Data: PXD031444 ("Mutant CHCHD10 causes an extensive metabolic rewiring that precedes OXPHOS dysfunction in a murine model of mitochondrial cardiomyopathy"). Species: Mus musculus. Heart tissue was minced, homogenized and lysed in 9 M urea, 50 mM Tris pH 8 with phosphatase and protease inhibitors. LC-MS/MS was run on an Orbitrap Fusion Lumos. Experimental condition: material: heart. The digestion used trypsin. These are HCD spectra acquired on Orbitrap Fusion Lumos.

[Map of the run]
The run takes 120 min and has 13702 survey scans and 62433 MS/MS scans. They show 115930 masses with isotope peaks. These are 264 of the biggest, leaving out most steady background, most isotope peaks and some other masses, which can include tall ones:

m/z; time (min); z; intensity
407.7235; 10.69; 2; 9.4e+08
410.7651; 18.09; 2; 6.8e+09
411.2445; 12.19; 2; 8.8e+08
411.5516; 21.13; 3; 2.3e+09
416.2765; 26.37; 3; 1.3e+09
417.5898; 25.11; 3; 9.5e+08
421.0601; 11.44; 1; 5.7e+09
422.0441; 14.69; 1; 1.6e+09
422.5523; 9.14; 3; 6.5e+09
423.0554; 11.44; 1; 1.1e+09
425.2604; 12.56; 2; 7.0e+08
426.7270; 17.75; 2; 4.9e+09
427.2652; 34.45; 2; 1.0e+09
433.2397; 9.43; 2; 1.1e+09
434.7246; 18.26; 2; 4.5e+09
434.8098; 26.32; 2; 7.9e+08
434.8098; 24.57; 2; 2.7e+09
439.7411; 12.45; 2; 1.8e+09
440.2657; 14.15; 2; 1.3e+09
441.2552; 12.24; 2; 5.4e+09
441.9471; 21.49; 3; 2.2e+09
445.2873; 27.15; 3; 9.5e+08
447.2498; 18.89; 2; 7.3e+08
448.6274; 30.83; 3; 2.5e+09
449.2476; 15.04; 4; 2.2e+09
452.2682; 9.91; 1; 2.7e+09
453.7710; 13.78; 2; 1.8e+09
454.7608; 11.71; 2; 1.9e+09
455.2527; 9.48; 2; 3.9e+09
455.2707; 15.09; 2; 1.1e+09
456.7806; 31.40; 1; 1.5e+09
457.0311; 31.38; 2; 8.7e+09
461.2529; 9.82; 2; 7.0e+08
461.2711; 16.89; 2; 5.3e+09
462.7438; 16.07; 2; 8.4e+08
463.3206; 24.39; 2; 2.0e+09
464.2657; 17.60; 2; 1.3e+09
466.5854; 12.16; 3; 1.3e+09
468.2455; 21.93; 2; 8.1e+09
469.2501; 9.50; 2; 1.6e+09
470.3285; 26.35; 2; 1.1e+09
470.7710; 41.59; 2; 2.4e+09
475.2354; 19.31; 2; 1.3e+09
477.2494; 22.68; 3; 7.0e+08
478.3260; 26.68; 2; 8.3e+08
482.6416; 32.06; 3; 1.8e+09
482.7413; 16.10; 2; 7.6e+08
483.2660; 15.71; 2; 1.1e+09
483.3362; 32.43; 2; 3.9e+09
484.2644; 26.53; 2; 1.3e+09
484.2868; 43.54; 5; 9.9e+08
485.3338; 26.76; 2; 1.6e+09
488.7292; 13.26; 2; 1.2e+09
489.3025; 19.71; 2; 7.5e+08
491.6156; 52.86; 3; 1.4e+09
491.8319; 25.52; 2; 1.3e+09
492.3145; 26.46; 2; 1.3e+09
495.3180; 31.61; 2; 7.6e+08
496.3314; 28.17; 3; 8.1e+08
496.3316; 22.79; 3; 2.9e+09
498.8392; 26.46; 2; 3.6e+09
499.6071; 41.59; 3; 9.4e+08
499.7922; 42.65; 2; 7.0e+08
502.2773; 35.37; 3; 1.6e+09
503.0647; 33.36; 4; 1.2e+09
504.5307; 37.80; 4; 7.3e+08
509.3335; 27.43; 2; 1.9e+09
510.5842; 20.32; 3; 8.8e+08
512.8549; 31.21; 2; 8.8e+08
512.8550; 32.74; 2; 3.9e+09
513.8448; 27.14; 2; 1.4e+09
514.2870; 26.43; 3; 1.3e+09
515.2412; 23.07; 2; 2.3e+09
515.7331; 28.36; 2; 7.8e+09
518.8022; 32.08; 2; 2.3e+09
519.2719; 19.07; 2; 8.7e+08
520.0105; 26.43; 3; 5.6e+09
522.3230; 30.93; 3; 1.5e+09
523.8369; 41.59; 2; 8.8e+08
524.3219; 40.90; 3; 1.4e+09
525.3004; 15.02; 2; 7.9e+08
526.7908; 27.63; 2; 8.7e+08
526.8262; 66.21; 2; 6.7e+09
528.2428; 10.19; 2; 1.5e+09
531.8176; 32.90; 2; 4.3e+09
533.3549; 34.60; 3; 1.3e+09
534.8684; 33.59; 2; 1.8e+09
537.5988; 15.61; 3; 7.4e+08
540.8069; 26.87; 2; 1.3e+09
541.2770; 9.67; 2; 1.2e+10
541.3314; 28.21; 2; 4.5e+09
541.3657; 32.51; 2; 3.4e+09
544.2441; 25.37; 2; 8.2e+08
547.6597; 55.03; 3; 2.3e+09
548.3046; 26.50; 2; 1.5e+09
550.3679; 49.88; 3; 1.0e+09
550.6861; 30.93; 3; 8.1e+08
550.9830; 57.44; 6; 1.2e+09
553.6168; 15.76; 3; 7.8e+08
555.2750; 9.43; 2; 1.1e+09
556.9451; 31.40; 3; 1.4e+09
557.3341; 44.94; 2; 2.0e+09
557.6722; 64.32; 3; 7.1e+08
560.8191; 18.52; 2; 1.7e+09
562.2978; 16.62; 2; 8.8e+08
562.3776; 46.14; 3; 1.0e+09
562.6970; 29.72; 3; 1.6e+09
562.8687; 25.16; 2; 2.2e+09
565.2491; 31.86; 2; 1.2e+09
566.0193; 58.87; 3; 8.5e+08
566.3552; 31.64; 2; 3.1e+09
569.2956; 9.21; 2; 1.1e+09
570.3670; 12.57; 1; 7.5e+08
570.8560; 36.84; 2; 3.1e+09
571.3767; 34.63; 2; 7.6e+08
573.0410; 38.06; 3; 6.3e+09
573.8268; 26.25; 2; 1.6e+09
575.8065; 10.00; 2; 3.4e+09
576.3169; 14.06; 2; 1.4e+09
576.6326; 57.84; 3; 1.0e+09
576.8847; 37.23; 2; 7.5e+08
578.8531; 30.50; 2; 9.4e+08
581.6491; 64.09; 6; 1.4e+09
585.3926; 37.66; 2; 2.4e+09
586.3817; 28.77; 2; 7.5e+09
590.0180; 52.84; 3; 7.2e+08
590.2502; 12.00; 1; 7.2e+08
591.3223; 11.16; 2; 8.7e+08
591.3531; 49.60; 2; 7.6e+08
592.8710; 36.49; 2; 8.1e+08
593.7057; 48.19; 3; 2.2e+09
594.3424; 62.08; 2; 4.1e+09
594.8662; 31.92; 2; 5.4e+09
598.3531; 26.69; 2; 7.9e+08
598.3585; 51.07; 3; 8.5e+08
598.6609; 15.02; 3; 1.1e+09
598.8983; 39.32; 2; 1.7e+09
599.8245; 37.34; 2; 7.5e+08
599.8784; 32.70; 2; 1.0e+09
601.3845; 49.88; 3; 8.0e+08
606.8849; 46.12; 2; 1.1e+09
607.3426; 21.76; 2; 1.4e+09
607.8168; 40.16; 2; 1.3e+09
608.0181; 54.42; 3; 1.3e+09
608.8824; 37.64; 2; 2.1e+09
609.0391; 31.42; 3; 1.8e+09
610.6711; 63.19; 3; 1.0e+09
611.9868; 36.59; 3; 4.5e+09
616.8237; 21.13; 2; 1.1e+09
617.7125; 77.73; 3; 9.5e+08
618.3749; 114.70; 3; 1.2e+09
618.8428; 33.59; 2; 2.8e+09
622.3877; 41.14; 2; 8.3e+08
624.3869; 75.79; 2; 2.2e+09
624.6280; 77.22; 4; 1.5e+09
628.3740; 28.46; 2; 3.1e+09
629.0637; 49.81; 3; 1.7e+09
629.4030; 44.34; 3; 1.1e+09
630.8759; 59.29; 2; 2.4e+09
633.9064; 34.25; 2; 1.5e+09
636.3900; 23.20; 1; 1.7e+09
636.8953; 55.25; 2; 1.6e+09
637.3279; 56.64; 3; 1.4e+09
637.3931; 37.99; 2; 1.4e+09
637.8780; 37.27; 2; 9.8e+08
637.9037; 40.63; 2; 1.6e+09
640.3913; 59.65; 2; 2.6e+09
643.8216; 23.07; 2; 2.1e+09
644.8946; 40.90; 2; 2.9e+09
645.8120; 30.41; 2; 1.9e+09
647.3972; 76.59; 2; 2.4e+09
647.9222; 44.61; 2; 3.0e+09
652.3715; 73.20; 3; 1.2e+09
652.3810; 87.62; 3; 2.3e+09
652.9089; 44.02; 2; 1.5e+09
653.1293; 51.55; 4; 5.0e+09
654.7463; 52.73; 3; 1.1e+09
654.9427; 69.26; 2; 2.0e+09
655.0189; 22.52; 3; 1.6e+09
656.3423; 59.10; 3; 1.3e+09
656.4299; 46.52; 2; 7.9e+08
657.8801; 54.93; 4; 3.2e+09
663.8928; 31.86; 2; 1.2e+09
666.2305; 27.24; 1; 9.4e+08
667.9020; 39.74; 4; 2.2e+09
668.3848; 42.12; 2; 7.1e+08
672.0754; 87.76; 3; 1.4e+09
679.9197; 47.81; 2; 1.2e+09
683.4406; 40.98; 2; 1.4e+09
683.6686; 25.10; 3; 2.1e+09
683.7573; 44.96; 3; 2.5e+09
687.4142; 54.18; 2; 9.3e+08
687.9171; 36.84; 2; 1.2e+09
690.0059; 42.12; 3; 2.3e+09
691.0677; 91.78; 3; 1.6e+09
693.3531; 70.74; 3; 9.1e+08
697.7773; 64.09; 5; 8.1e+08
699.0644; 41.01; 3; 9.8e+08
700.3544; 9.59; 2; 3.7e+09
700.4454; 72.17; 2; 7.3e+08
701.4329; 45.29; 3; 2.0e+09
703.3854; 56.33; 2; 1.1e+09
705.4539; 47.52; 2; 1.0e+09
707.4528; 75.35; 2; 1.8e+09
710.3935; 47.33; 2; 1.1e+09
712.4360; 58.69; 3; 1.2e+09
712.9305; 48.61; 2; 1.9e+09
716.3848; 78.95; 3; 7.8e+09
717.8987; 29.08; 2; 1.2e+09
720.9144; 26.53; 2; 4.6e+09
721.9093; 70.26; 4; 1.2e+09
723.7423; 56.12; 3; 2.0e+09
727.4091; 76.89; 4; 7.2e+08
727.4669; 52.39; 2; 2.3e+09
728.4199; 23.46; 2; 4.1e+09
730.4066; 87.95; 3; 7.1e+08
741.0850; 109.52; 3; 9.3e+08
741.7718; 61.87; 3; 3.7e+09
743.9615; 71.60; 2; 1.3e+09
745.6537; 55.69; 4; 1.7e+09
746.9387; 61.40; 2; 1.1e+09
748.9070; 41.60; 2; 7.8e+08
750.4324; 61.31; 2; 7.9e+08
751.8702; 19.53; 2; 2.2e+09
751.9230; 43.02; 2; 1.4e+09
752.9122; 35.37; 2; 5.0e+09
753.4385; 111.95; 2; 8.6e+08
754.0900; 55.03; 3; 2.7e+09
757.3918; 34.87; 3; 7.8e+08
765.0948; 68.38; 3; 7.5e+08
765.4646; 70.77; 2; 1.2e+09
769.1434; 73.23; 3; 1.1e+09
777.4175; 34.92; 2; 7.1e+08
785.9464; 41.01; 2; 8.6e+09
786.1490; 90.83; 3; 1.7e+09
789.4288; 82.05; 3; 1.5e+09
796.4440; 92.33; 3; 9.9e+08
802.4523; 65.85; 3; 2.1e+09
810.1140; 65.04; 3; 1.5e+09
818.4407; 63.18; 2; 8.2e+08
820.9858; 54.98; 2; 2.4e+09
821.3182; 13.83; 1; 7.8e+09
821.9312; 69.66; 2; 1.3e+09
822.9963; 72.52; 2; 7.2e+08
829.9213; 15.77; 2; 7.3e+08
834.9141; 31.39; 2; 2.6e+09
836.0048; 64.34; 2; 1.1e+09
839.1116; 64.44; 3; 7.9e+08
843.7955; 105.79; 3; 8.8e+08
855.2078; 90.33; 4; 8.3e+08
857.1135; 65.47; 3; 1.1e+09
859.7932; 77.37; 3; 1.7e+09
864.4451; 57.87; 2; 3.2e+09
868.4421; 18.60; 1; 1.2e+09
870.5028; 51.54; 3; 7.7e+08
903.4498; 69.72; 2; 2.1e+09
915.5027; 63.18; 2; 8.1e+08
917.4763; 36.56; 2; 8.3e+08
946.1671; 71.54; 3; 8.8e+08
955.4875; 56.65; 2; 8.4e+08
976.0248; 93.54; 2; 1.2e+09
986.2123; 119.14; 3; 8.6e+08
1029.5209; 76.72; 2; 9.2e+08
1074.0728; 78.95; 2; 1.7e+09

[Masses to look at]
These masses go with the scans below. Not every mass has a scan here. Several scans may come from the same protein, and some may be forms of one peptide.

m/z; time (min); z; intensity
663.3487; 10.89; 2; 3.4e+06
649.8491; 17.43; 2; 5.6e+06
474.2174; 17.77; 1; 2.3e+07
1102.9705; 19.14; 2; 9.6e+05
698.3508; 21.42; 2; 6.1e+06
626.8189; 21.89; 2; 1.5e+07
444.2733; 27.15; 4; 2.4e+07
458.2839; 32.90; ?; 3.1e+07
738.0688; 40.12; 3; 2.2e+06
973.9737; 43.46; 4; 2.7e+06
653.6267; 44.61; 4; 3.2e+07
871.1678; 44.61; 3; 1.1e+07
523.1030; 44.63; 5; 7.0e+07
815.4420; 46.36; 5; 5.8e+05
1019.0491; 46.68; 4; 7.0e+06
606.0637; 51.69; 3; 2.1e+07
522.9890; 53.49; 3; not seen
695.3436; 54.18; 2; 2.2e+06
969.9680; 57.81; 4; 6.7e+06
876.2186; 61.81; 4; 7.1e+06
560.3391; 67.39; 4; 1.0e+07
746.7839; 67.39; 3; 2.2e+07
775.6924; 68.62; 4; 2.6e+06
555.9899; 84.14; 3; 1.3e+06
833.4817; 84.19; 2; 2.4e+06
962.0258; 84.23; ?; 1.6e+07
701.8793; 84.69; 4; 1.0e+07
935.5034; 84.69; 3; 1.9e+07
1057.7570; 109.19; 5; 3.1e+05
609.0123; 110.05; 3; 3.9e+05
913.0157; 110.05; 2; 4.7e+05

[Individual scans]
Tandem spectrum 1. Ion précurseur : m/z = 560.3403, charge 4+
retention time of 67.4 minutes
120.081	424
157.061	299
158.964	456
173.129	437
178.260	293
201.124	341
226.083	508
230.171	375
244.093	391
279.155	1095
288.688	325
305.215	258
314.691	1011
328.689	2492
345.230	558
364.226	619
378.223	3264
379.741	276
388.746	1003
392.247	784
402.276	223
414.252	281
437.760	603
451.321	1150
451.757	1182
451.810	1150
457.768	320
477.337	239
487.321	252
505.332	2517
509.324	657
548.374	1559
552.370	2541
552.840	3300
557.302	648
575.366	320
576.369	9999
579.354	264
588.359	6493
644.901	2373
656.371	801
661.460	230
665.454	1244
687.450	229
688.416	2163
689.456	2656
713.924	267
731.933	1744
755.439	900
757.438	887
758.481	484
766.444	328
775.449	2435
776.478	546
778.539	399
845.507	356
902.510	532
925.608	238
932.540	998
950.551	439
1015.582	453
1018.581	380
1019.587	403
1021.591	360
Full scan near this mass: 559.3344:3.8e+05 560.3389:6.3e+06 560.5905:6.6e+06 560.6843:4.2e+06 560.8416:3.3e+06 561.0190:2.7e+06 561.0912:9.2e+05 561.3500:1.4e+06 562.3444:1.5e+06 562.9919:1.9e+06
First choice: [TMTpro]-SLAISSSLASDVVRPK[TMTpro]
Chance of being right: 99%
Peak identities:
451.321,y1
548.374,y2
402.276,y4²⁺
451.810,y5²⁺
509.324,y6²⁺
552.840,y7²⁺
588.359,y8²⁺
644.901,y9²⁺
688.416,y10²⁺
731.933,y11²⁺
775.449,y12²⁺
392.247,b1
505.332,b2
576.369,b3
689.456,b4
950.551,b7
687.450,y3-NH3
579.354,y8-H2O²⁺
766.444,y12-H2O²⁺
487.321,b2-H2O
758.481,b5-H2O
845.507,b6-H2O
932.540,b7-H2O
477.337,a2
661.460,a4
173.129,internal IS-CO
201.124,internal IS
305.215,cleaved tag
Probable co-eluting peptide: [TMTpro]-HDVVFLITK[TMTpro], 3+, precursor 560.69. Ions: y2 552.370, b2 557.302, b3 656.371, y3 665.454, b4 755.439, y4 778.539, b5 902.510, y5 925.608

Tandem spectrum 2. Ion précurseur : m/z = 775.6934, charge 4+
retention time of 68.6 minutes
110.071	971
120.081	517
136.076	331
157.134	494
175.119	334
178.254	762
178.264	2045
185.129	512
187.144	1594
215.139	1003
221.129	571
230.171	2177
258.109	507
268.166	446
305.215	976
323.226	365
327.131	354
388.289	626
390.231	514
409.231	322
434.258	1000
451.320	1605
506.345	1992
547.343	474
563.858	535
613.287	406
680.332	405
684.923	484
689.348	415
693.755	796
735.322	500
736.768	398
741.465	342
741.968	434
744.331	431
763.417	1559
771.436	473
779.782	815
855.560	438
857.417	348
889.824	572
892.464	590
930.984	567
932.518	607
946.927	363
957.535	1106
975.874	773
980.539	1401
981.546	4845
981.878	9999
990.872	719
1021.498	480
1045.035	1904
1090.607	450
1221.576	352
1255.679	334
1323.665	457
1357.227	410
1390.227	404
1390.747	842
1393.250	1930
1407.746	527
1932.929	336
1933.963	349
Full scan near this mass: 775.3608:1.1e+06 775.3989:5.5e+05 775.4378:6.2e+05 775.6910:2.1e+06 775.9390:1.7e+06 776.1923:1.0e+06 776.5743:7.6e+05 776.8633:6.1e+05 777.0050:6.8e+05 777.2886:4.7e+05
First choice: [TMTpro]-ELTDEEAERLQLEIDQK[TMTpro]K[TMTpro]
Chance of being right: 99%
Peak identities:
451.320,y1
506.345,y3²⁺
563.858,y4²⁺
684.923,y6²⁺
741.465,y7²⁺
693.755,y12³⁺
736.768,y13³⁺
779.782,y14³⁺
434.258,b1
547.343,b2
763.417,b4
892.464,b5
1021.498,b6
1221.576,b8
689.348,b9²⁺
930.984,b13²⁺
1045.035,b15²⁺
771.436,precursor-NH3⁴⁺
305.215,cleaved tag
741.968,y7²⁺ M+1

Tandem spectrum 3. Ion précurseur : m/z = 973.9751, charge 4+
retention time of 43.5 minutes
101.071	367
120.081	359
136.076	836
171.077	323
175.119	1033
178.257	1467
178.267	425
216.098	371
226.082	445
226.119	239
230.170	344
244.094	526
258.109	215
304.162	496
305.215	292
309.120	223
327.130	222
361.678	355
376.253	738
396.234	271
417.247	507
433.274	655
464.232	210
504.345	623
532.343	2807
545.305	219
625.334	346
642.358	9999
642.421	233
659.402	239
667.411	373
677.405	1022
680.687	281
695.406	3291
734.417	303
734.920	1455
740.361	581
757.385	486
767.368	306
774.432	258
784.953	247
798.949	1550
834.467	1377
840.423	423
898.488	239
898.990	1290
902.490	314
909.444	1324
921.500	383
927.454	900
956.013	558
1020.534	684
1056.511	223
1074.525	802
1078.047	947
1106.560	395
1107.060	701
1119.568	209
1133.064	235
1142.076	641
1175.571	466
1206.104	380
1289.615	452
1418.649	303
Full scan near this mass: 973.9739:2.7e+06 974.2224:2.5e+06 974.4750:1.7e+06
First choice: [TMTpro]-AGVYPEK[TMTpro]DQAENEDGAQENTFSM[Oxidation]DPQLER
Chance of being right: 90%
Peak identities:
175.119,y1
304.162,y2
417.247,y3
545.305,y4
642.358,y5
757.385,y6
376.253,b1
433.274,b2
532.343,b3
695.406,b4
921.500,b6
677.405,b7²⁺
734.920,b8²⁺
798.949,b9²⁺
834.467,b10²⁺
898.990,b11²⁺
956.013,b12²⁺
1020.534,b13²⁺
1078.047,b14²⁺
1106.560,b15²⁺
1142.076,b16²⁺
1206.104,b17²⁺
625.334,y5-NH3
740.361,y6-NH3
840.423,y7-CH4SO
927.454,y8-CH4SO
1074.525,y9-CH4SO
1175.571,y10-CH4SO
1289.615,y11-CH4SO
1418.649,y12-CH4SO
1133.064,b16-H2O²⁺
504.345,a3
667.411,a4
216.098,internal NT
226.119,internal PQ
244.094,internal DQ
258.109,internal QE
659.402,internal PEK[TMTpro]
774.432,internal PEK[TMTpro]D
902.490,internal PEK[TMTpro]DQ
101.071,Imm-Q
120.081,Imm-F
136.076,Imm-Y
305.215,cleaved tag
1107.060,b15²⁺ M+1

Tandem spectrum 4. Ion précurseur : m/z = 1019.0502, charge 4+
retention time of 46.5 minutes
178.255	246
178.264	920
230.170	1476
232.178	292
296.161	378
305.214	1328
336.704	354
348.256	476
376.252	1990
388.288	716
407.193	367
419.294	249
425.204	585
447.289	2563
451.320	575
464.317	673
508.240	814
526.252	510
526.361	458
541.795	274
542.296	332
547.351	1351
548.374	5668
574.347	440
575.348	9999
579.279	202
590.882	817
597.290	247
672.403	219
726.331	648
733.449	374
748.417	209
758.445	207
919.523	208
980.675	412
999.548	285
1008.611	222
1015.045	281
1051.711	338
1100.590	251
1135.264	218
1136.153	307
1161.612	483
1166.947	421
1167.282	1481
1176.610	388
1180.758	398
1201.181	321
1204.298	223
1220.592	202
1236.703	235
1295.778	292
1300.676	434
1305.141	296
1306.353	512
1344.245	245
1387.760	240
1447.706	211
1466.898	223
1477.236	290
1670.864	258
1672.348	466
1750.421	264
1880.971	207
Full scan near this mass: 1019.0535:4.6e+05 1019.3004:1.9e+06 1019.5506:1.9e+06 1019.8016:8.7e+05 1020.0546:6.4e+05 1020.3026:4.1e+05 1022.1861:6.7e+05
First choice: [TMTpro]-AAQPPTETAESSQAEEEK[TMTpro]DAVDEAK[TMTpro]PK[TMTpro]
Chance of being right: 99%
Peak identities:
451.320,y1
548.374,y2
980.675,y3
1051.711,y4
526.361,y4²⁺
1180.758,y5
590.882,y5²⁺
1295.778,y6
733.449,y8²⁺
1136.153,y12²⁺
1166.947,y24³⁺
376.252,b1
447.289,b2
575.348,b3
672.403,b4
999.548,b7
1100.590,b8
1300.676,b10
348.256,a1
419.294,a2
547.351,a3
296.161,internal PPT
425.204,internal PPTE
526.252,internal PPTET
597.290,internal PPTETA
748.417,internal EK[TMTpro]DA
305.214,cleaved tag
1167.282,y24³⁺ M+1

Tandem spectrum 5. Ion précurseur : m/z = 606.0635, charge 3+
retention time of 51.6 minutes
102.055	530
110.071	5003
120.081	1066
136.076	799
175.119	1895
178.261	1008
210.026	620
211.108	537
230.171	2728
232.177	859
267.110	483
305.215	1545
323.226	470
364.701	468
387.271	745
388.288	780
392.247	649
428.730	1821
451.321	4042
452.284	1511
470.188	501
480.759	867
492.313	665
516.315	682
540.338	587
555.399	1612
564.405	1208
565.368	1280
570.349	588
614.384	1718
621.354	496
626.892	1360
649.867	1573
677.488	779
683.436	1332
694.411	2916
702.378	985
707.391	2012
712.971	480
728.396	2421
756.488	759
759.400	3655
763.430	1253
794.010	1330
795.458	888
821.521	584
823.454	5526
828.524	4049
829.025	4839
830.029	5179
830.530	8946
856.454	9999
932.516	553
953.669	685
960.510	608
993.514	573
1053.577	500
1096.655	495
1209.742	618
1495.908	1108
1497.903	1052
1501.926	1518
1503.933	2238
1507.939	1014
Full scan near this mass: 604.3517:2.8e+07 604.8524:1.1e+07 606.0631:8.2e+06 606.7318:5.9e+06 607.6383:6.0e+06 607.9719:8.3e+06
First choice: [TMTpro]-STVDK[TMTpro]LIK[TMTpro]
Chance of being right: 90%
Peak identities:
451.321,y1
564.405,y2
677.488,y3
555.399,y4²⁺
712.971,y7²⁺
392.247,b1
707.391,b4
570.349,b5²⁺
626.892,b6²⁺
683.436,b7²⁺
305.215,cleaved tag

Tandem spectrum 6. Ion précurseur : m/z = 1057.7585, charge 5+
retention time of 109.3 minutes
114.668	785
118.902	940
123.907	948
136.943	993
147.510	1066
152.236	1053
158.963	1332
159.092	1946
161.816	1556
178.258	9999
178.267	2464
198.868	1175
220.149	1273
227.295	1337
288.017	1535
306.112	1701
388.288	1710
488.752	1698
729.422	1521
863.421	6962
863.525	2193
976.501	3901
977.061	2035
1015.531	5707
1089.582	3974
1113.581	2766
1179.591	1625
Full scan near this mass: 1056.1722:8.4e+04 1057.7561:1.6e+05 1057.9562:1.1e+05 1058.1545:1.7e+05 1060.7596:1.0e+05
First choice: [TMTpro]-NSNENLLPGYLK[TMTpro]PETMVMMWTPVPNTEMSWDK[TMTpro]EGK[TMTpro] selected as M+1
Chance of being right: 60%
Close rivals: something else - 40%
Peak identities:
729.422,y7²⁺
1015.531,y12²⁺
1113.581,y14²⁺
863.421,b5
976.501,b6
1089.582,b7
159.092,Imm-W

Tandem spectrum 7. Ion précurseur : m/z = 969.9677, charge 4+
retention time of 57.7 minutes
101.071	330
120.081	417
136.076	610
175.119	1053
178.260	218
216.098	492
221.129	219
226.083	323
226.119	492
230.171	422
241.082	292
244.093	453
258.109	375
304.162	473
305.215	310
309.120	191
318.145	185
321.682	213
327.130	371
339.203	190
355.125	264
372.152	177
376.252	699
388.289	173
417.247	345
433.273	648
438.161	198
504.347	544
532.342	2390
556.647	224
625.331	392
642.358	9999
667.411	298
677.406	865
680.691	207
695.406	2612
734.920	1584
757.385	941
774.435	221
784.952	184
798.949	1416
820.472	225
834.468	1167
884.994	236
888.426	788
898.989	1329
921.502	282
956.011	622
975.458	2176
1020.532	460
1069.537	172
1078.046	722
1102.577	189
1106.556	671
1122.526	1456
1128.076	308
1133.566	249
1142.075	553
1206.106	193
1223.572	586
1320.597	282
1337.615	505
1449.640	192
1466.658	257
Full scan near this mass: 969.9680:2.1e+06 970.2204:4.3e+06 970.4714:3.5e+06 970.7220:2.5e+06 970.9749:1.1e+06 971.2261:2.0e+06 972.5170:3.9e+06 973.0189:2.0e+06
Relative to scan 3, the neutral mass is about 16.03 Da lighter. Recurring here: that scan's b15²⁺, b16²⁺, b17²⁺, y1, y2, y3, y5 and y6.
First choice: [TMTpro]-AGVYPEK[TMTpro]DQAENEDGAQENTFSMDPQLER
Chance of being right: 99%
Peak identities:
175.119,y1
304.162,y2
417.247,y3
642.358,y5
321.682,y5²⁺
757.385,y6
888.426,y7
975.458,y8
1122.526,y9
1223.572,y10
1337.615,y11
1466.658,y12
376.252,b1
433.273,b2
532.342,b3
695.406,b4
921.502,b6
677.406,b7²⁺
734.920,b8²⁺
798.949,b9²⁺
834.468,b10²⁺
898.989,b11²⁺
956.011,b12²⁺
1020.532,b13²⁺
1078.046,b14²⁺
1106.556,b15²⁺
1142.075,b16²⁺
1206.106,b17²⁺
625.331,y5-NH3
1320.597,y11-NH3
1449.640,y12-NH3
1069.537,b14-NH3²⁺
1133.566,b16-NH3²⁺
504.347,a3
667.411,a4
216.098,internal NT
226.119,internal PQ
244.093,internal DQ
258.109,internal QE
339.203,internal PQL
372.152,internal QEN
774.435,internal PEK[TMTpro]D
101.071,Imm-Q
120.081,Imm-F
136.076,Imm-Y
305.215,cleaved tag

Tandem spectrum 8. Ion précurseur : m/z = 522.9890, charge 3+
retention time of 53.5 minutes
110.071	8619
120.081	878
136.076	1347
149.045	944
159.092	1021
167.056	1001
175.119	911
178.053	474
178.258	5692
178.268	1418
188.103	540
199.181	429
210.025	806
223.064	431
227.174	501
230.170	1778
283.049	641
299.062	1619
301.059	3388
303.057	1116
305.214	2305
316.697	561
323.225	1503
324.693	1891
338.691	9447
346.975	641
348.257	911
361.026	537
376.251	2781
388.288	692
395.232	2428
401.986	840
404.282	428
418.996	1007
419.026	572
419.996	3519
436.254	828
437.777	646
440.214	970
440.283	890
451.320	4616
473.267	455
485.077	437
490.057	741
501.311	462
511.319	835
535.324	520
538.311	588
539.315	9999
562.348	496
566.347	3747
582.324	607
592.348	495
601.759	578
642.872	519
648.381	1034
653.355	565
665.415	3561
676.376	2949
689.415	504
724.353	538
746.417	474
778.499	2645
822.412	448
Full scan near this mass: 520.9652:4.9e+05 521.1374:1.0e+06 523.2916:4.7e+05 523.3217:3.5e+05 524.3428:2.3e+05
First choice: [TMTpro]-AYHLLVDK[TMTpro]
Chance of being right: 99%
Peak identities:
451.320,y1
566.347,y2
665.415,y3
778.499,y4
376.251,b1
539.315,b2
676.376,b3
338.691,b3²⁺
395.232,b4²⁺
501.311,b6²⁺
348.257,a1
511.319,a2
648.381,a3
199.181,internal LL-CO
227.174,internal LL
110.071,Imm-H
136.076,Imm-Y
305.214,cleaved tag

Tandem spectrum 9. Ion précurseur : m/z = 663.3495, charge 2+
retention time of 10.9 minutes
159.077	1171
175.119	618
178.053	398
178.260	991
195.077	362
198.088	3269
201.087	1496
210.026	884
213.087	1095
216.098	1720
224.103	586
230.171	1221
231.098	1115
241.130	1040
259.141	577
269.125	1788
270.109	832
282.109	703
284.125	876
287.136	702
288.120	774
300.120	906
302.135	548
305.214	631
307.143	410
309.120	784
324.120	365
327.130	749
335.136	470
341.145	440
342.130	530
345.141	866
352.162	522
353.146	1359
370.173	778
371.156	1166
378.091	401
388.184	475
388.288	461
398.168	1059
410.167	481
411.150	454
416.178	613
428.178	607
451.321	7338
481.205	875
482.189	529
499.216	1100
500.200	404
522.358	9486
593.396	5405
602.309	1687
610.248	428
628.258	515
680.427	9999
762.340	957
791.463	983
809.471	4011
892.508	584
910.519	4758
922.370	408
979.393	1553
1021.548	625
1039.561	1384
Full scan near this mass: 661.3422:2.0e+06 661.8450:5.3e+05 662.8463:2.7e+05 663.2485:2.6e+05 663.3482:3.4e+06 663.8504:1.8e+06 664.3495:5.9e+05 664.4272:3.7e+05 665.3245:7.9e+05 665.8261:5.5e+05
First choice: AGSAETESAAK[TMTpro]
Chance of being right: 99%
Peak identities:
451.321,y1
522.358,y2
593.396,y3
680.427,y4
809.471,y5
910.519,y6
1039.561,y7
216.098,b3
287.136,b4
416.178,b5
791.463,y5-H2O
892.508,y6-H2O
1021.548,y7-H2O
198.088,b3-H2O
269.125,b4-H2O
398.168,b5-H2O
499.216,b6-H2O
628.258,b7-H2O
259.141,a4
388.184,a5
159.077,internal SA
201.087,internal AE
213.087,internal ET-H2O
231.098,internal ET
270.109,internal SAE-H2O
284.125,internal AET-H2O
288.120,internal SAE
302.135,internal AET
345.141,internal GSAE
305.214,cleaved tag

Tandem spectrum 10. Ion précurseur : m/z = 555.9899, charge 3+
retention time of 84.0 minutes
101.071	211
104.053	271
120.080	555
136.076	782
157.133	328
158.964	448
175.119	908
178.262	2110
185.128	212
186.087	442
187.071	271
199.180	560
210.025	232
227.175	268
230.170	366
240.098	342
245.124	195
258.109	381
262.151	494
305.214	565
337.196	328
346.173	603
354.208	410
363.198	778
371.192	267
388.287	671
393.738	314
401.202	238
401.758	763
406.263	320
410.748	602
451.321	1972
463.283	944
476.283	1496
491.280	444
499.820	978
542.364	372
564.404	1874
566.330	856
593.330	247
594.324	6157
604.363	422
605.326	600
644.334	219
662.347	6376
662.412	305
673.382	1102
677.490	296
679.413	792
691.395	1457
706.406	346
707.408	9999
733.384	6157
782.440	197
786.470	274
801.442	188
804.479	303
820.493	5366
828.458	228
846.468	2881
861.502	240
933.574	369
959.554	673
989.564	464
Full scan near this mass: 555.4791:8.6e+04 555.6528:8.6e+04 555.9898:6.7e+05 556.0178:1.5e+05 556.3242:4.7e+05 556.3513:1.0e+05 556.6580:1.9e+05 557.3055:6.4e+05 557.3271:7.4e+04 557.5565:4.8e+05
First choice: [TMTpro]-TGMILLAGEITSR
Chance of being right: 99%
Peak identities:
175.119,y1
262.151,y2
363.198,y3
476.283,y4
605.326,y5
662.347,y6
733.384,y7
846.468,y8
959.554,y9
406.263,b1
463.283,b2
594.324,b3
707.408,b4
820.493,b5
933.574,b6
245.124,y2-NH3
346.173,y3-NH3
644.334,y6-H2O
828.458,y8-H2O
566.330,a3
679.413,a4
157.133,internal LA-CO
185.128,internal LA
187.071,internal GE
199.180,internal IL-CO
227.175,internal IL
240.098,internal AGE-H2O
258.109,internal AGE
371.192,internal LAGE
401.202,internal GEIT
104.053,Imm-M
305.214,cleaved tag
Probable co-eluting peptide: [TMTpro]-GELSIGQLLK[TMTpro], 3+, precursor 556.02. Ions: y1 451.321, b2 491.280, y2 564.404, b3 604.363, y3 677.490, b4 691.395, b5 804.479, b6 861.502, b7 989.564

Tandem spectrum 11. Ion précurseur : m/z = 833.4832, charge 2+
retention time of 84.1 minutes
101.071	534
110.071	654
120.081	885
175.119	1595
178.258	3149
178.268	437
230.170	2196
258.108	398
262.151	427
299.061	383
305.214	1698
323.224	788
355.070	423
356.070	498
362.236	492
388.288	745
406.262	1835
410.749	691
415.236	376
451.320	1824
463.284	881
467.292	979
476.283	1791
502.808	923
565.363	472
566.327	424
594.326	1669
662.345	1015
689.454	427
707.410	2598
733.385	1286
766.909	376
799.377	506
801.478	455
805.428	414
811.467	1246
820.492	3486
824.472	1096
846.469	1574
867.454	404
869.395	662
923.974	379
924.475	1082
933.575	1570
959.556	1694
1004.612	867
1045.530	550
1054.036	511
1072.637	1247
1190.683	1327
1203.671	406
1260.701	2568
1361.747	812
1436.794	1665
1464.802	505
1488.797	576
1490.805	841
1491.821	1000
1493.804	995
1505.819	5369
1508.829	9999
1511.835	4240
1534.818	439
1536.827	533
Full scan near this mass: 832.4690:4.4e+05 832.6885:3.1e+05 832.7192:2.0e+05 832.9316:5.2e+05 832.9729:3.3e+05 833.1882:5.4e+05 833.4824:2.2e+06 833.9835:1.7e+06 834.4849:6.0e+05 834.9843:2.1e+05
Same neutral mass as scan 10, at another charge and at about the same time. The peaks in common include that scan's b6, y1, y2, y4, y6, y7, y8 and y9.
First choice: [TMTpro]-TGMILLAGEITSR
Chance of being right: 99%
Peak identities:
175.119,y1
262.151,y2
476.283,y4
662.345,y6
733.385,y7
846.469,y8
959.556,y9
1072.637,y10
1203.671,y11
1260.701,y12
406.262,b1
463.284,b2
594.326,b3
707.410,b4
820.492,b5
933.575,b6
1004.612,b7
1190.683,b9
566.327,a3
824.472,precursor-H2O²⁺
258.108,internal AGE
415.236,internal GMIL
305.214,cleaved tag

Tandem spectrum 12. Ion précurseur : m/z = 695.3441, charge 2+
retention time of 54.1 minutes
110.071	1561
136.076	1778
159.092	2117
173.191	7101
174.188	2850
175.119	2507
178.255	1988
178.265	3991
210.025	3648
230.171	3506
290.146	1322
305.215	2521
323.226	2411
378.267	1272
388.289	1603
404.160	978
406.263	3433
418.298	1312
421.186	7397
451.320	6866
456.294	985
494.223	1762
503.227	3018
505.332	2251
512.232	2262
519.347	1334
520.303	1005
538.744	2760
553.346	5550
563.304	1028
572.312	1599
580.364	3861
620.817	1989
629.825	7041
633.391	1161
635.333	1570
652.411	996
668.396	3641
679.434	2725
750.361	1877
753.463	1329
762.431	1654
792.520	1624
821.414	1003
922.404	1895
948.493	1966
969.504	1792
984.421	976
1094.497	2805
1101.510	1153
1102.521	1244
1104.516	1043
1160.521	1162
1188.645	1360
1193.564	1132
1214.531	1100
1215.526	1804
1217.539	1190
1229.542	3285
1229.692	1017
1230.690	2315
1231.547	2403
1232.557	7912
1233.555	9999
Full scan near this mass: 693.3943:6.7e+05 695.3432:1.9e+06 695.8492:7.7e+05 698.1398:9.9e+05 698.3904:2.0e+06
First choice: [TMTpro]-TVYWDRDM
Chance of being right: 99%
Peak identities:
421.186,y3
984.421,y7
406.263,b1
505.332,b2
668.396,b3
969.504,b5
563.304,b6²⁺
620.817,b7²⁺
404.160,y3-NH3
378.267,a1
136.076,Imm-Y
159.092,Imm-W
305.215,cleaved tag

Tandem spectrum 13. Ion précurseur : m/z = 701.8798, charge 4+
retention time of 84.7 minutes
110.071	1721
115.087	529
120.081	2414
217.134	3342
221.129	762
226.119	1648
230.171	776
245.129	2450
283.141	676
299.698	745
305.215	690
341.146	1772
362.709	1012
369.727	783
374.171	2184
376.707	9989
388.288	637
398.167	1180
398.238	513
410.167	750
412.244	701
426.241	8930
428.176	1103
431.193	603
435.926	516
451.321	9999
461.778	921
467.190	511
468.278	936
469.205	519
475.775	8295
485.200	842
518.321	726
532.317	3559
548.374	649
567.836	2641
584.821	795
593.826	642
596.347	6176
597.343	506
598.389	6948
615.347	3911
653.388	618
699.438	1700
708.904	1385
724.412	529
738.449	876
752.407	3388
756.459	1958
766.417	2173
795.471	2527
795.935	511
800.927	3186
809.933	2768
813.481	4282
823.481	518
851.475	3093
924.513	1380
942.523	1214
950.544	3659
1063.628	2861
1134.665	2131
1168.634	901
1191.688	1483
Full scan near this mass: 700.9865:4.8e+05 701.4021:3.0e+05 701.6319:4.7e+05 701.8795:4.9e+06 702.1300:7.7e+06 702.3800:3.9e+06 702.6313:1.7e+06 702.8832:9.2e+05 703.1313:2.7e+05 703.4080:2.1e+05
First choice: [TMTpro]-YFHVVIAGPQDSPFEGGTFK[TMTpro]
Chance of being right: 99%
Peak identities:
451.321,y1
598.389,y2
299.698,y2²⁺
699.438,y3
756.459,y4
813.481,y5
942.523,y6
593.826,y8²⁺
468.278,b1
615.347,b2
752.407,b3
376.707,b3²⁺
851.475,b4
426.241,b4²⁺
950.544,b5
475.775,b5²⁺
1063.628,b6
532.317,b6²⁺
1134.665,b7
567.836,b7²⁺
1191.688,b8
596.347,b8²⁺
708.904,b10²⁺
766.417,b11²⁺
809.933,b12²⁺
738.449,y4-H2O
369.727,y4-H2O²⁺
795.471,y5-H2O
398.238,y5-H2O²⁺
924.513,y6-H2O
1168.634,y8-H2O
584.821,y8-H2O²⁺
800.927,b12-H2O²⁺
724.412,a3
823.481,a4
217.134,internal PF-CO
226.119,internal PQ
245.129,internal PF
283.141,internal GPQ
341.146,internal PQD
374.171,internal PFE
398.167,internal GPQD
428.176,internal PQDS
431.193,internal PFEG
110.071,Imm-H
120.081,Imm-F
305.215,cleaved tag

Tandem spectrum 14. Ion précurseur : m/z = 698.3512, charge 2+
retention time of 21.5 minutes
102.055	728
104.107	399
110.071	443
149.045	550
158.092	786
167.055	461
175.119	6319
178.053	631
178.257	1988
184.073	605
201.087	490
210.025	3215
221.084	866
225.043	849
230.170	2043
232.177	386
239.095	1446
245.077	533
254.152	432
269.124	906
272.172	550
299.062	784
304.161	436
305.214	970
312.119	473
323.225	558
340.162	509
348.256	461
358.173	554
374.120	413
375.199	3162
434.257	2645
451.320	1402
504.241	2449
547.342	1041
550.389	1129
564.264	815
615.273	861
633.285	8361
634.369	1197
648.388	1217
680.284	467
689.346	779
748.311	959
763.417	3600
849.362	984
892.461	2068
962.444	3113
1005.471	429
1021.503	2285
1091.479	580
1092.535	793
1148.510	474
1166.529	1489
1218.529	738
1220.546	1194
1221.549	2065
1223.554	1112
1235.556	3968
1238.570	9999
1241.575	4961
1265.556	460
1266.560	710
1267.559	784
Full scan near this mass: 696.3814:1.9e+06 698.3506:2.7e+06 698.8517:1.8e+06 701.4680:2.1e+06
Compared with scan 2, the neutral mass is about 1704.06 Da lighter. Recurring here: scan 2's b1, b2, b4, b5 and b6.
First choice: [TMTpro]-ELTDEEAER
Chance of being right: 99%
Peak identities:
175.119,y1
304.161,y2
375.199,y3
504.241,y4
633.285,y5
748.311,y6
849.362,y7
962.444,y8
434.257,b1
547.342,b2
648.388,b3
763.417,b4
892.461,b5
1021.503,b6
1092.535,b7
158.092,y1-NH3
358.173,y3-NH3
615.273,y5-H2O
689.346,precursor-H2O²⁺
201.087,internal EA
245.077,internal DE
374.120,internal DEE
102.055,Imm-E
305.214,cleaved tag

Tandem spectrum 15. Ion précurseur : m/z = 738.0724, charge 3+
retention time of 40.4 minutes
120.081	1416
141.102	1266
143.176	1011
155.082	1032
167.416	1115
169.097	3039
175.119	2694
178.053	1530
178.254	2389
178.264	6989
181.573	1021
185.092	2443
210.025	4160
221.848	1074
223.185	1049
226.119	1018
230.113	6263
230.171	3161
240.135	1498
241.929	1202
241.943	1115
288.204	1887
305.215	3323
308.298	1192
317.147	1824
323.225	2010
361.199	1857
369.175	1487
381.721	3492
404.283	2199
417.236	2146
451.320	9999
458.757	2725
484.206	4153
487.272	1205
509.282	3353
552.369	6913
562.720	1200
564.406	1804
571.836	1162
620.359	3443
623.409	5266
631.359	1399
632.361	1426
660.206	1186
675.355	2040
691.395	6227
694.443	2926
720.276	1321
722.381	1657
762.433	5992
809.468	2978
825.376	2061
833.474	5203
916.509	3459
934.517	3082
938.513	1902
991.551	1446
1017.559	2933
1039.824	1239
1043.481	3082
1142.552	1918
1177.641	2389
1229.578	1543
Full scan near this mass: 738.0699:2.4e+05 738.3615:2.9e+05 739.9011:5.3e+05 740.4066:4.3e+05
First choice: [TMTpro]-VTDAAATTPAAEDAATK[TMTpro]
Chance of being right: 99%
Peak identities:
451.320,y1
552.369,y2
623.409,y3
694.443,y4
809.468,y5
938.513,y6
1177.641,y9
404.283,b1
620.359,b3
691.395,b4
762.433,b5
833.474,b6
934.517,b7
916.509,b7-H2O
1017.559,b8-H2O
240.135,internal PAA
369.175,internal PAAE
484.206,internal PAAED
305.215,cleaved tag

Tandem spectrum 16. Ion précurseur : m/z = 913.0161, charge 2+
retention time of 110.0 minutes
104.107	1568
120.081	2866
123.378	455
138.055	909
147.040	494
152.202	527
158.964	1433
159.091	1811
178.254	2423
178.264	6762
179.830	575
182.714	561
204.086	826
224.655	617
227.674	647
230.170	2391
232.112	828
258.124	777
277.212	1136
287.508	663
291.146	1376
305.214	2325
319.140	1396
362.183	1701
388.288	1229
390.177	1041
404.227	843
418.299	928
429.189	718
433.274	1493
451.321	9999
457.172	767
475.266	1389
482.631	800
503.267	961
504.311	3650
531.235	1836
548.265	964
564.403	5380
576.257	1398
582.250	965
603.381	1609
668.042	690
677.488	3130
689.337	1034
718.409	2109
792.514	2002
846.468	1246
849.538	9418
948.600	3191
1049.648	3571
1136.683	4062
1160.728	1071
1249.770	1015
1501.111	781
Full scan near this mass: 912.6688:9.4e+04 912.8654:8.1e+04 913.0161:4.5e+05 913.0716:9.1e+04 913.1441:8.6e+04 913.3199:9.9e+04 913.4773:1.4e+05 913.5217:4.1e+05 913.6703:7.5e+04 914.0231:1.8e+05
First choice: WAGGGFLSTVGDLLK[TMTpro]
Chance of being right: 99%
Peak identities:
451.321,y1
564.403,y2
677.488,y3
792.514,y4
849.538,y5
948.600,y6
1049.648,y7
1136.683,y8
1249.770,y9
258.124,b2
429.189,b5
576.257,b6
689.337,b7
548.265,a6
319.140,internal GGGF
120.081,Imm-F
159.091,Imm-W
305.214,cleaved tag

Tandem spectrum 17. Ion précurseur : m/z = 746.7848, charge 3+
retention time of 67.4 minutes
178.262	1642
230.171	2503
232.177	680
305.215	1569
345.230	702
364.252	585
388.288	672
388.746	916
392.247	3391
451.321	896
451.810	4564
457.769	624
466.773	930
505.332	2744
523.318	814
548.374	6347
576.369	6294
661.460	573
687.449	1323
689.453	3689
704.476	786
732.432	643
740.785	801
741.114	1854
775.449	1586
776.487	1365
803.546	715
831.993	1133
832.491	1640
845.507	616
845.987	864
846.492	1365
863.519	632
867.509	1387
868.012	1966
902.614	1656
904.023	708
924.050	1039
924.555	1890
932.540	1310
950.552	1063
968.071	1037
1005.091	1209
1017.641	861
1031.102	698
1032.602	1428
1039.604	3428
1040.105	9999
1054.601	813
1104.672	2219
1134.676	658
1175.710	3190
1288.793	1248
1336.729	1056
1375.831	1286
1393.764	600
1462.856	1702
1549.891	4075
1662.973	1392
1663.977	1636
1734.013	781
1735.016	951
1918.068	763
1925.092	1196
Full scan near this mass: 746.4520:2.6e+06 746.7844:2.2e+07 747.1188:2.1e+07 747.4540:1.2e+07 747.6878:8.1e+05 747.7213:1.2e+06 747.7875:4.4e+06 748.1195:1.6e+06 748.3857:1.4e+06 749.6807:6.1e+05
Same neutral mass as scan 1, at another charge and at about the same time. The peaks in common include scan 1's b2, b3, b4, b7, y1, y2, y5²⁺ and y12²⁺.
First choice: [TMTpro]-SLAISSSLASDVVRPK[TMTpro]
Chance of being right: 99%
Peak identities:
451.321,y1
548.374,y2
704.476,y3
803.546,y4
902.614,y5
451.810,y5²⁺
1017.641,y6
1104.672,y7
1175.710,y8
1288.793,y9
1375.831,y10
1462.856,y11
1549.891,y12
775.449,y12²⁺
1662.973,y13
831.993,y13²⁺
1734.013,y14
867.509,y14²⁺
924.050,y15²⁺
392.247,b1
505.332,b2
576.369,b3
689.453,b4
776.487,b5
863.519,b6
950.552,b7
1134.676,b9
1336.729,b11
845.987,b14²⁺
687.449,y3-NH3
845.507,b6-H2O
932.540,b7-H2O
364.252,a1
661.460,a4
740.785,precursor-H2O³⁺
741.114,precursor-NH3³⁺
305.215,cleaved tag
832.491,y13²⁺ M+1
846.492,b14²⁺ M+1
868.012,y14²⁺ M+1
924.555,y15²⁺ M+1
1663.977,y13 M+1
1735.016,y14 M+1

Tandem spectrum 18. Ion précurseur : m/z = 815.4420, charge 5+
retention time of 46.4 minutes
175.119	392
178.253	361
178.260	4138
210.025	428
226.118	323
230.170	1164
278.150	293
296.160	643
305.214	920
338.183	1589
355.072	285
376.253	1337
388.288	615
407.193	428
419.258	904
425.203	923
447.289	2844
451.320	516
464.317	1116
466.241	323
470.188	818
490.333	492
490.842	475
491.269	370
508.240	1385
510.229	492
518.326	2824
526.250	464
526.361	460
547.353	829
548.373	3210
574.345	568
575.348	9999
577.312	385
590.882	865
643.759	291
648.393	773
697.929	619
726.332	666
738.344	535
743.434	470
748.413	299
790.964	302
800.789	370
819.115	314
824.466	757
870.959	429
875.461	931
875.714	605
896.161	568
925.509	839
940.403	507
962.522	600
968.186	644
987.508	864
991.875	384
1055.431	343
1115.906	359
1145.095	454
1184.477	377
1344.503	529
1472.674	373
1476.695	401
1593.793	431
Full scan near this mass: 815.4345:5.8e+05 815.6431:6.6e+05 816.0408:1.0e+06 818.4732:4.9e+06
Same neutral mass as scan 4, in a different charge state and at about the same time. Shared peaks include scan 4's b1, b2, b3, y1, y2, y4²⁺ and y5²⁺.
First choice: [TMTpro]-AAQPPTETAESSQAEEEK[TMTpro]DAVDEAK[TMTpro]PK[TMTpro]
Chance of being right: 99%
Peak identities:
451.320,y1
548.373,y2
490.842,y3²⁺
526.361,y4²⁺
590.882,y5²⁺
648.393,y6²⁺
697.929,y7²⁺
790.964,y9²⁺
800.789,y13³⁺
824.466,y14³⁺
896.161,y16³⁺
968.186,y18³⁺
991.875,y19³⁺
376.253,b1
447.289,b2
575.348,b3
547.353,a3
226.118,internal QP
278.150,internal PPT-H2O
296.160,internal PPT
425.203,internal PPTE
526.250,internal PPTET
748.413,internal EK[TMTpro]DA
305.214,cleaved tag

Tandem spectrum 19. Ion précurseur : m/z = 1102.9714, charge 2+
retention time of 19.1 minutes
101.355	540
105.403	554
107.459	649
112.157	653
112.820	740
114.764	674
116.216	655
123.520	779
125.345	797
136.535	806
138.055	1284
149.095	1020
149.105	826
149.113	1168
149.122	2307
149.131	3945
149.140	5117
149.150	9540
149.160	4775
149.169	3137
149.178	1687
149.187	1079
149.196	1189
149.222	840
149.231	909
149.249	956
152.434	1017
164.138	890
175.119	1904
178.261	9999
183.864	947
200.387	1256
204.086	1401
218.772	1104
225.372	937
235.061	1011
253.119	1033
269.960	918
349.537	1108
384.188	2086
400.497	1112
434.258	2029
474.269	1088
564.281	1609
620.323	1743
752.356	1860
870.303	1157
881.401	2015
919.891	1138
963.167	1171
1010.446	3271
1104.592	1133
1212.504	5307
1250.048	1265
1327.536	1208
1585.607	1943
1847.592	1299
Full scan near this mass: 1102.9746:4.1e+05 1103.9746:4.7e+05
First choice: [TMTpro]-EADEEDSDEETSYPER
Chance of being right: 99%
Peak identities:
175.119,y1
564.281,y4
752.356,y6
881.401,y7
1010.446,y8
1212.504,y10
1327.536,y11
1585.607,y13
434.258,b1
620.323,b3
384.188,y3-NH3

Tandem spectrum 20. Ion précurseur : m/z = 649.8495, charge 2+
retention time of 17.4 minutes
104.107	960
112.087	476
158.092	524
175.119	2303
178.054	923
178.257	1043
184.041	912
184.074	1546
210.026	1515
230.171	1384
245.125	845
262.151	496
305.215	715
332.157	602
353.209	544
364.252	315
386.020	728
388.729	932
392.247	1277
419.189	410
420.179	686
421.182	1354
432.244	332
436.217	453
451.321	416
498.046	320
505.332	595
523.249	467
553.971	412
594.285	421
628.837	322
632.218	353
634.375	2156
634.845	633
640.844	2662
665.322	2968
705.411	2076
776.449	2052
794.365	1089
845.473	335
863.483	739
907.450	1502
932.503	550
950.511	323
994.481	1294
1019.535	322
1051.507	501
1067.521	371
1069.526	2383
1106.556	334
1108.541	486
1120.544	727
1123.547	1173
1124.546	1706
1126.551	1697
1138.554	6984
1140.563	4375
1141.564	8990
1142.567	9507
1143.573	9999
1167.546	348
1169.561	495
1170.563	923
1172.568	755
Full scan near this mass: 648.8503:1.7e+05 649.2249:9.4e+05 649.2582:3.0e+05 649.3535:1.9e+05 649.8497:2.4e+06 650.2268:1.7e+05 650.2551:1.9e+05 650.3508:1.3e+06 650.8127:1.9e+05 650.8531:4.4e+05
First choice: [TMTpro]-SLEAASSSSR
Chance of being right: 99%
Peak identities:
175.119,y1
262.151,y2
436.217,y4
523.249,y5
594.285,y6
665.322,y7
794.365,y8
907.450,y9
392.247,b1
505.332,b2
634.375,b3
705.411,b4
776.449,b5
863.483,b6
950.511,b7
158.092,y1-NH3
245.125,y2-NH3
332.157,y3-NH3
419.189,y4-NH3
845.473,b6-H2O
932.503,b7-H2O
1019.535,b8-H2O
364.252,a1
640.844,precursor-H2O²⁺
112.087,Imm-R-NH3
305.215,cleaved tag

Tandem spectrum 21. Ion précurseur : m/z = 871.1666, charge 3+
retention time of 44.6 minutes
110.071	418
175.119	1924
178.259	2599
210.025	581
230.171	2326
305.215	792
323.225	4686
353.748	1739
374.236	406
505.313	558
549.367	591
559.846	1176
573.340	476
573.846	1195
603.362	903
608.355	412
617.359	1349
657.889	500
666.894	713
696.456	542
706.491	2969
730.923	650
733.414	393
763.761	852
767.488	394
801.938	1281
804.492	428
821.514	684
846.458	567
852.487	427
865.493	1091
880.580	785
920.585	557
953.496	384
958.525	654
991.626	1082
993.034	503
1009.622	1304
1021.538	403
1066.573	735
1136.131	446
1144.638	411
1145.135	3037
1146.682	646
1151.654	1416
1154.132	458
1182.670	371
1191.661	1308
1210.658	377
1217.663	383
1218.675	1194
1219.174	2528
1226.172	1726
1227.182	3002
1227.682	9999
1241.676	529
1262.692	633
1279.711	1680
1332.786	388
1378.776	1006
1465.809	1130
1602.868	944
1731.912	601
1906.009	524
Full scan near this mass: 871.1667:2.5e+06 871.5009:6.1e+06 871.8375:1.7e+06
First choice: [TMTpro]-LELFLPEEYPMAAPK[TMTpro]VR
Chance of being right: 85%
Close rivals: something else - 15%
Peak identities:
175.119,y1
706.491,y3
353.748,y3²⁺
1465.809,y10
733.414,y10²⁺
846.458,y12²⁺
920.585,b5
1146.682,b7
1906.009,b14
1219.174,b16²⁺
1210.658,b16-NH3²⁺
865.493,precursor-NH3³⁺
305.215,cleaved tag

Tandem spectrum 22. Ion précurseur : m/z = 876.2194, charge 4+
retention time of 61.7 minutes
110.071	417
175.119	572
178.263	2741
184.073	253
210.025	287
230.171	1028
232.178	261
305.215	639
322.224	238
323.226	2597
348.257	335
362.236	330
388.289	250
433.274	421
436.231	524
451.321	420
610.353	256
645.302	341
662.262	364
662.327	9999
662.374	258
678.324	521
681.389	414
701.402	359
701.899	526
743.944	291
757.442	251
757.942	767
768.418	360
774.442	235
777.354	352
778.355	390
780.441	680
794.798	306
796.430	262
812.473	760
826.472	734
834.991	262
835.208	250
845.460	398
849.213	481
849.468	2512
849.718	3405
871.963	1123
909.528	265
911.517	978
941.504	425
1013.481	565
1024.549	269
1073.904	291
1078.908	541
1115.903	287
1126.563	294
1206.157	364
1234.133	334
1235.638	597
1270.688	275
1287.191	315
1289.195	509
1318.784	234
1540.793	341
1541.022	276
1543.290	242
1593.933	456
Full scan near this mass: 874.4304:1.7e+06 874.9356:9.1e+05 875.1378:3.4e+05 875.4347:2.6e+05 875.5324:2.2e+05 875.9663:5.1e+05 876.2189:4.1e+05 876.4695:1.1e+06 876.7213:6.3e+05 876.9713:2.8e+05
First choice: no reliable match

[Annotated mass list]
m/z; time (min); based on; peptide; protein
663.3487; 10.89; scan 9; AGSAETESAAK[TMTpro]; Gap43
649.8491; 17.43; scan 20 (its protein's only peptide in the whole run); [TMTpro]-SLEAASSSSR; Mrpl46 (rests on one peptide)
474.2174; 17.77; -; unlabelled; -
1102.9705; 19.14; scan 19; [TMTpro]-EADEEDSDEETSYPER; Mtres1
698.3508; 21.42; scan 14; [TMTpro]-ELTDEEAER; Nudc
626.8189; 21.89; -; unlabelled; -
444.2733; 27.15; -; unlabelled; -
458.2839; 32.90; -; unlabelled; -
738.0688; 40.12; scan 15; [TMTpro]-VTDAAATTPAAEDAATK[TMTpro]; Gap43
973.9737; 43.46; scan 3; [TMTpro]-AGVYPEK[TMTpro]DQAENEDGAQENTFSM[Oxidation]DPQLER; Dnm2
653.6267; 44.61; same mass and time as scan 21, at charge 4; [TMTpro]-LELFLPEEYPMAAPK[TMTpro]VR; Ube2n
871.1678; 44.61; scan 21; [TMTpro]-LELFLPEEYPMAAPK[TMTpro]VR; Ube2n
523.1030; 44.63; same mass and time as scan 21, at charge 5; [TMTpro]-LELFLPEEYPMAAPK[TMTpro]VR; Ube2n
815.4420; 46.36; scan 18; [TMTpro]-AAQPPTETAESSQAEEEK[TMTpro]DAVDEAK[TMTpro]PK[TMTpro]; Gap43
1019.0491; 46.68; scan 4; [TMTpro]-AAQPPTETAESSQAEEEK[TMTpro]DAVDEAK[TMTpro]PK[TMTpro]; Gap43
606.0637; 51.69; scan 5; [TMTpro]-STVDK[TMTpro]LIK[TMTpro]; Slc8a1 (or a close relative)
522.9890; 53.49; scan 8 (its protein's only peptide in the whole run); [TMTpro]-AYHLLVDK[TMTpro]; Mtr (rests on one peptide)
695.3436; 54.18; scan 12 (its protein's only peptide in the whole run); [TMTpro]-TVYWDRDM; B2m (rests on one peptide)
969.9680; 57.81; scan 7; [TMTpro]-AGVYPEK[TMTpro]DQAENEDGAQENTFSMDPQLER; Dnm2
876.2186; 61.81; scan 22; unlabelled; -
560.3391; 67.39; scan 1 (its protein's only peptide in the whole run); [TMTpro]-SLAISSSLASDVVRPK[TMTpro]; Mlip (rests on one peptide)
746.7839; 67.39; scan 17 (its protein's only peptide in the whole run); [TMTpro]-SLAISSSLASDVVRPK[TMTpro]; Mlip (rests on one peptide)
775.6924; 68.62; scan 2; [TMTpro]-ELTDEEAERLQLEIDQK[TMTpro]K[TMTpro]; Nudc
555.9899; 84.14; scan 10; [TMTpro]-TGMILLAGEITSR; Mat2a
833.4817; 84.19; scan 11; [TMTpro]-TGMILLAGEITSR; Mat2a
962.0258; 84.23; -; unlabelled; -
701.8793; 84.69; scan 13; [TMTpro]-YFHVVIAGPQDSPFEGGTFK[TMTpro]; Ube2n
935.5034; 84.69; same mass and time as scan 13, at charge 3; [TMTpro]-YFHVVIAGPQDSPFEGGTFK[TMTpro]; Ube2n
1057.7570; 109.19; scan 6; [TMTpro]-NSNENLLPGYLK[TMTpro]PETMVMMWTPVPNTEMSWDK[TMTpro]EGK[TMTpro] selected as M+1 (uncertain); Lactb, if the peptide is right
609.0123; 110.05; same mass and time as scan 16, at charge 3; WAGGGFLSTVGDLLK[TMTpro]; Lactb
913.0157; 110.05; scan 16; WAGGGFLSTVGDLLK[TMTpro]; Lactb

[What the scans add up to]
- Scans 2 and 14: 2 peptides of Nuclear migration protein nudC (Nudc, O35685). These scans cover residues 106-123 of its 332 residues.
- Scans 4, 9, 15 and 18: 3 peptides of Neuromodulin (Gap43, P06837). These scans cover residues 126-136 and 165-208 of its 227 residues.
- Scans 13 and 21: 2 peptides of Ubiquitin-conjugating enzyme E2 N (Ube2n, P61089). These scans cover residues 34-70 of its 152 residues.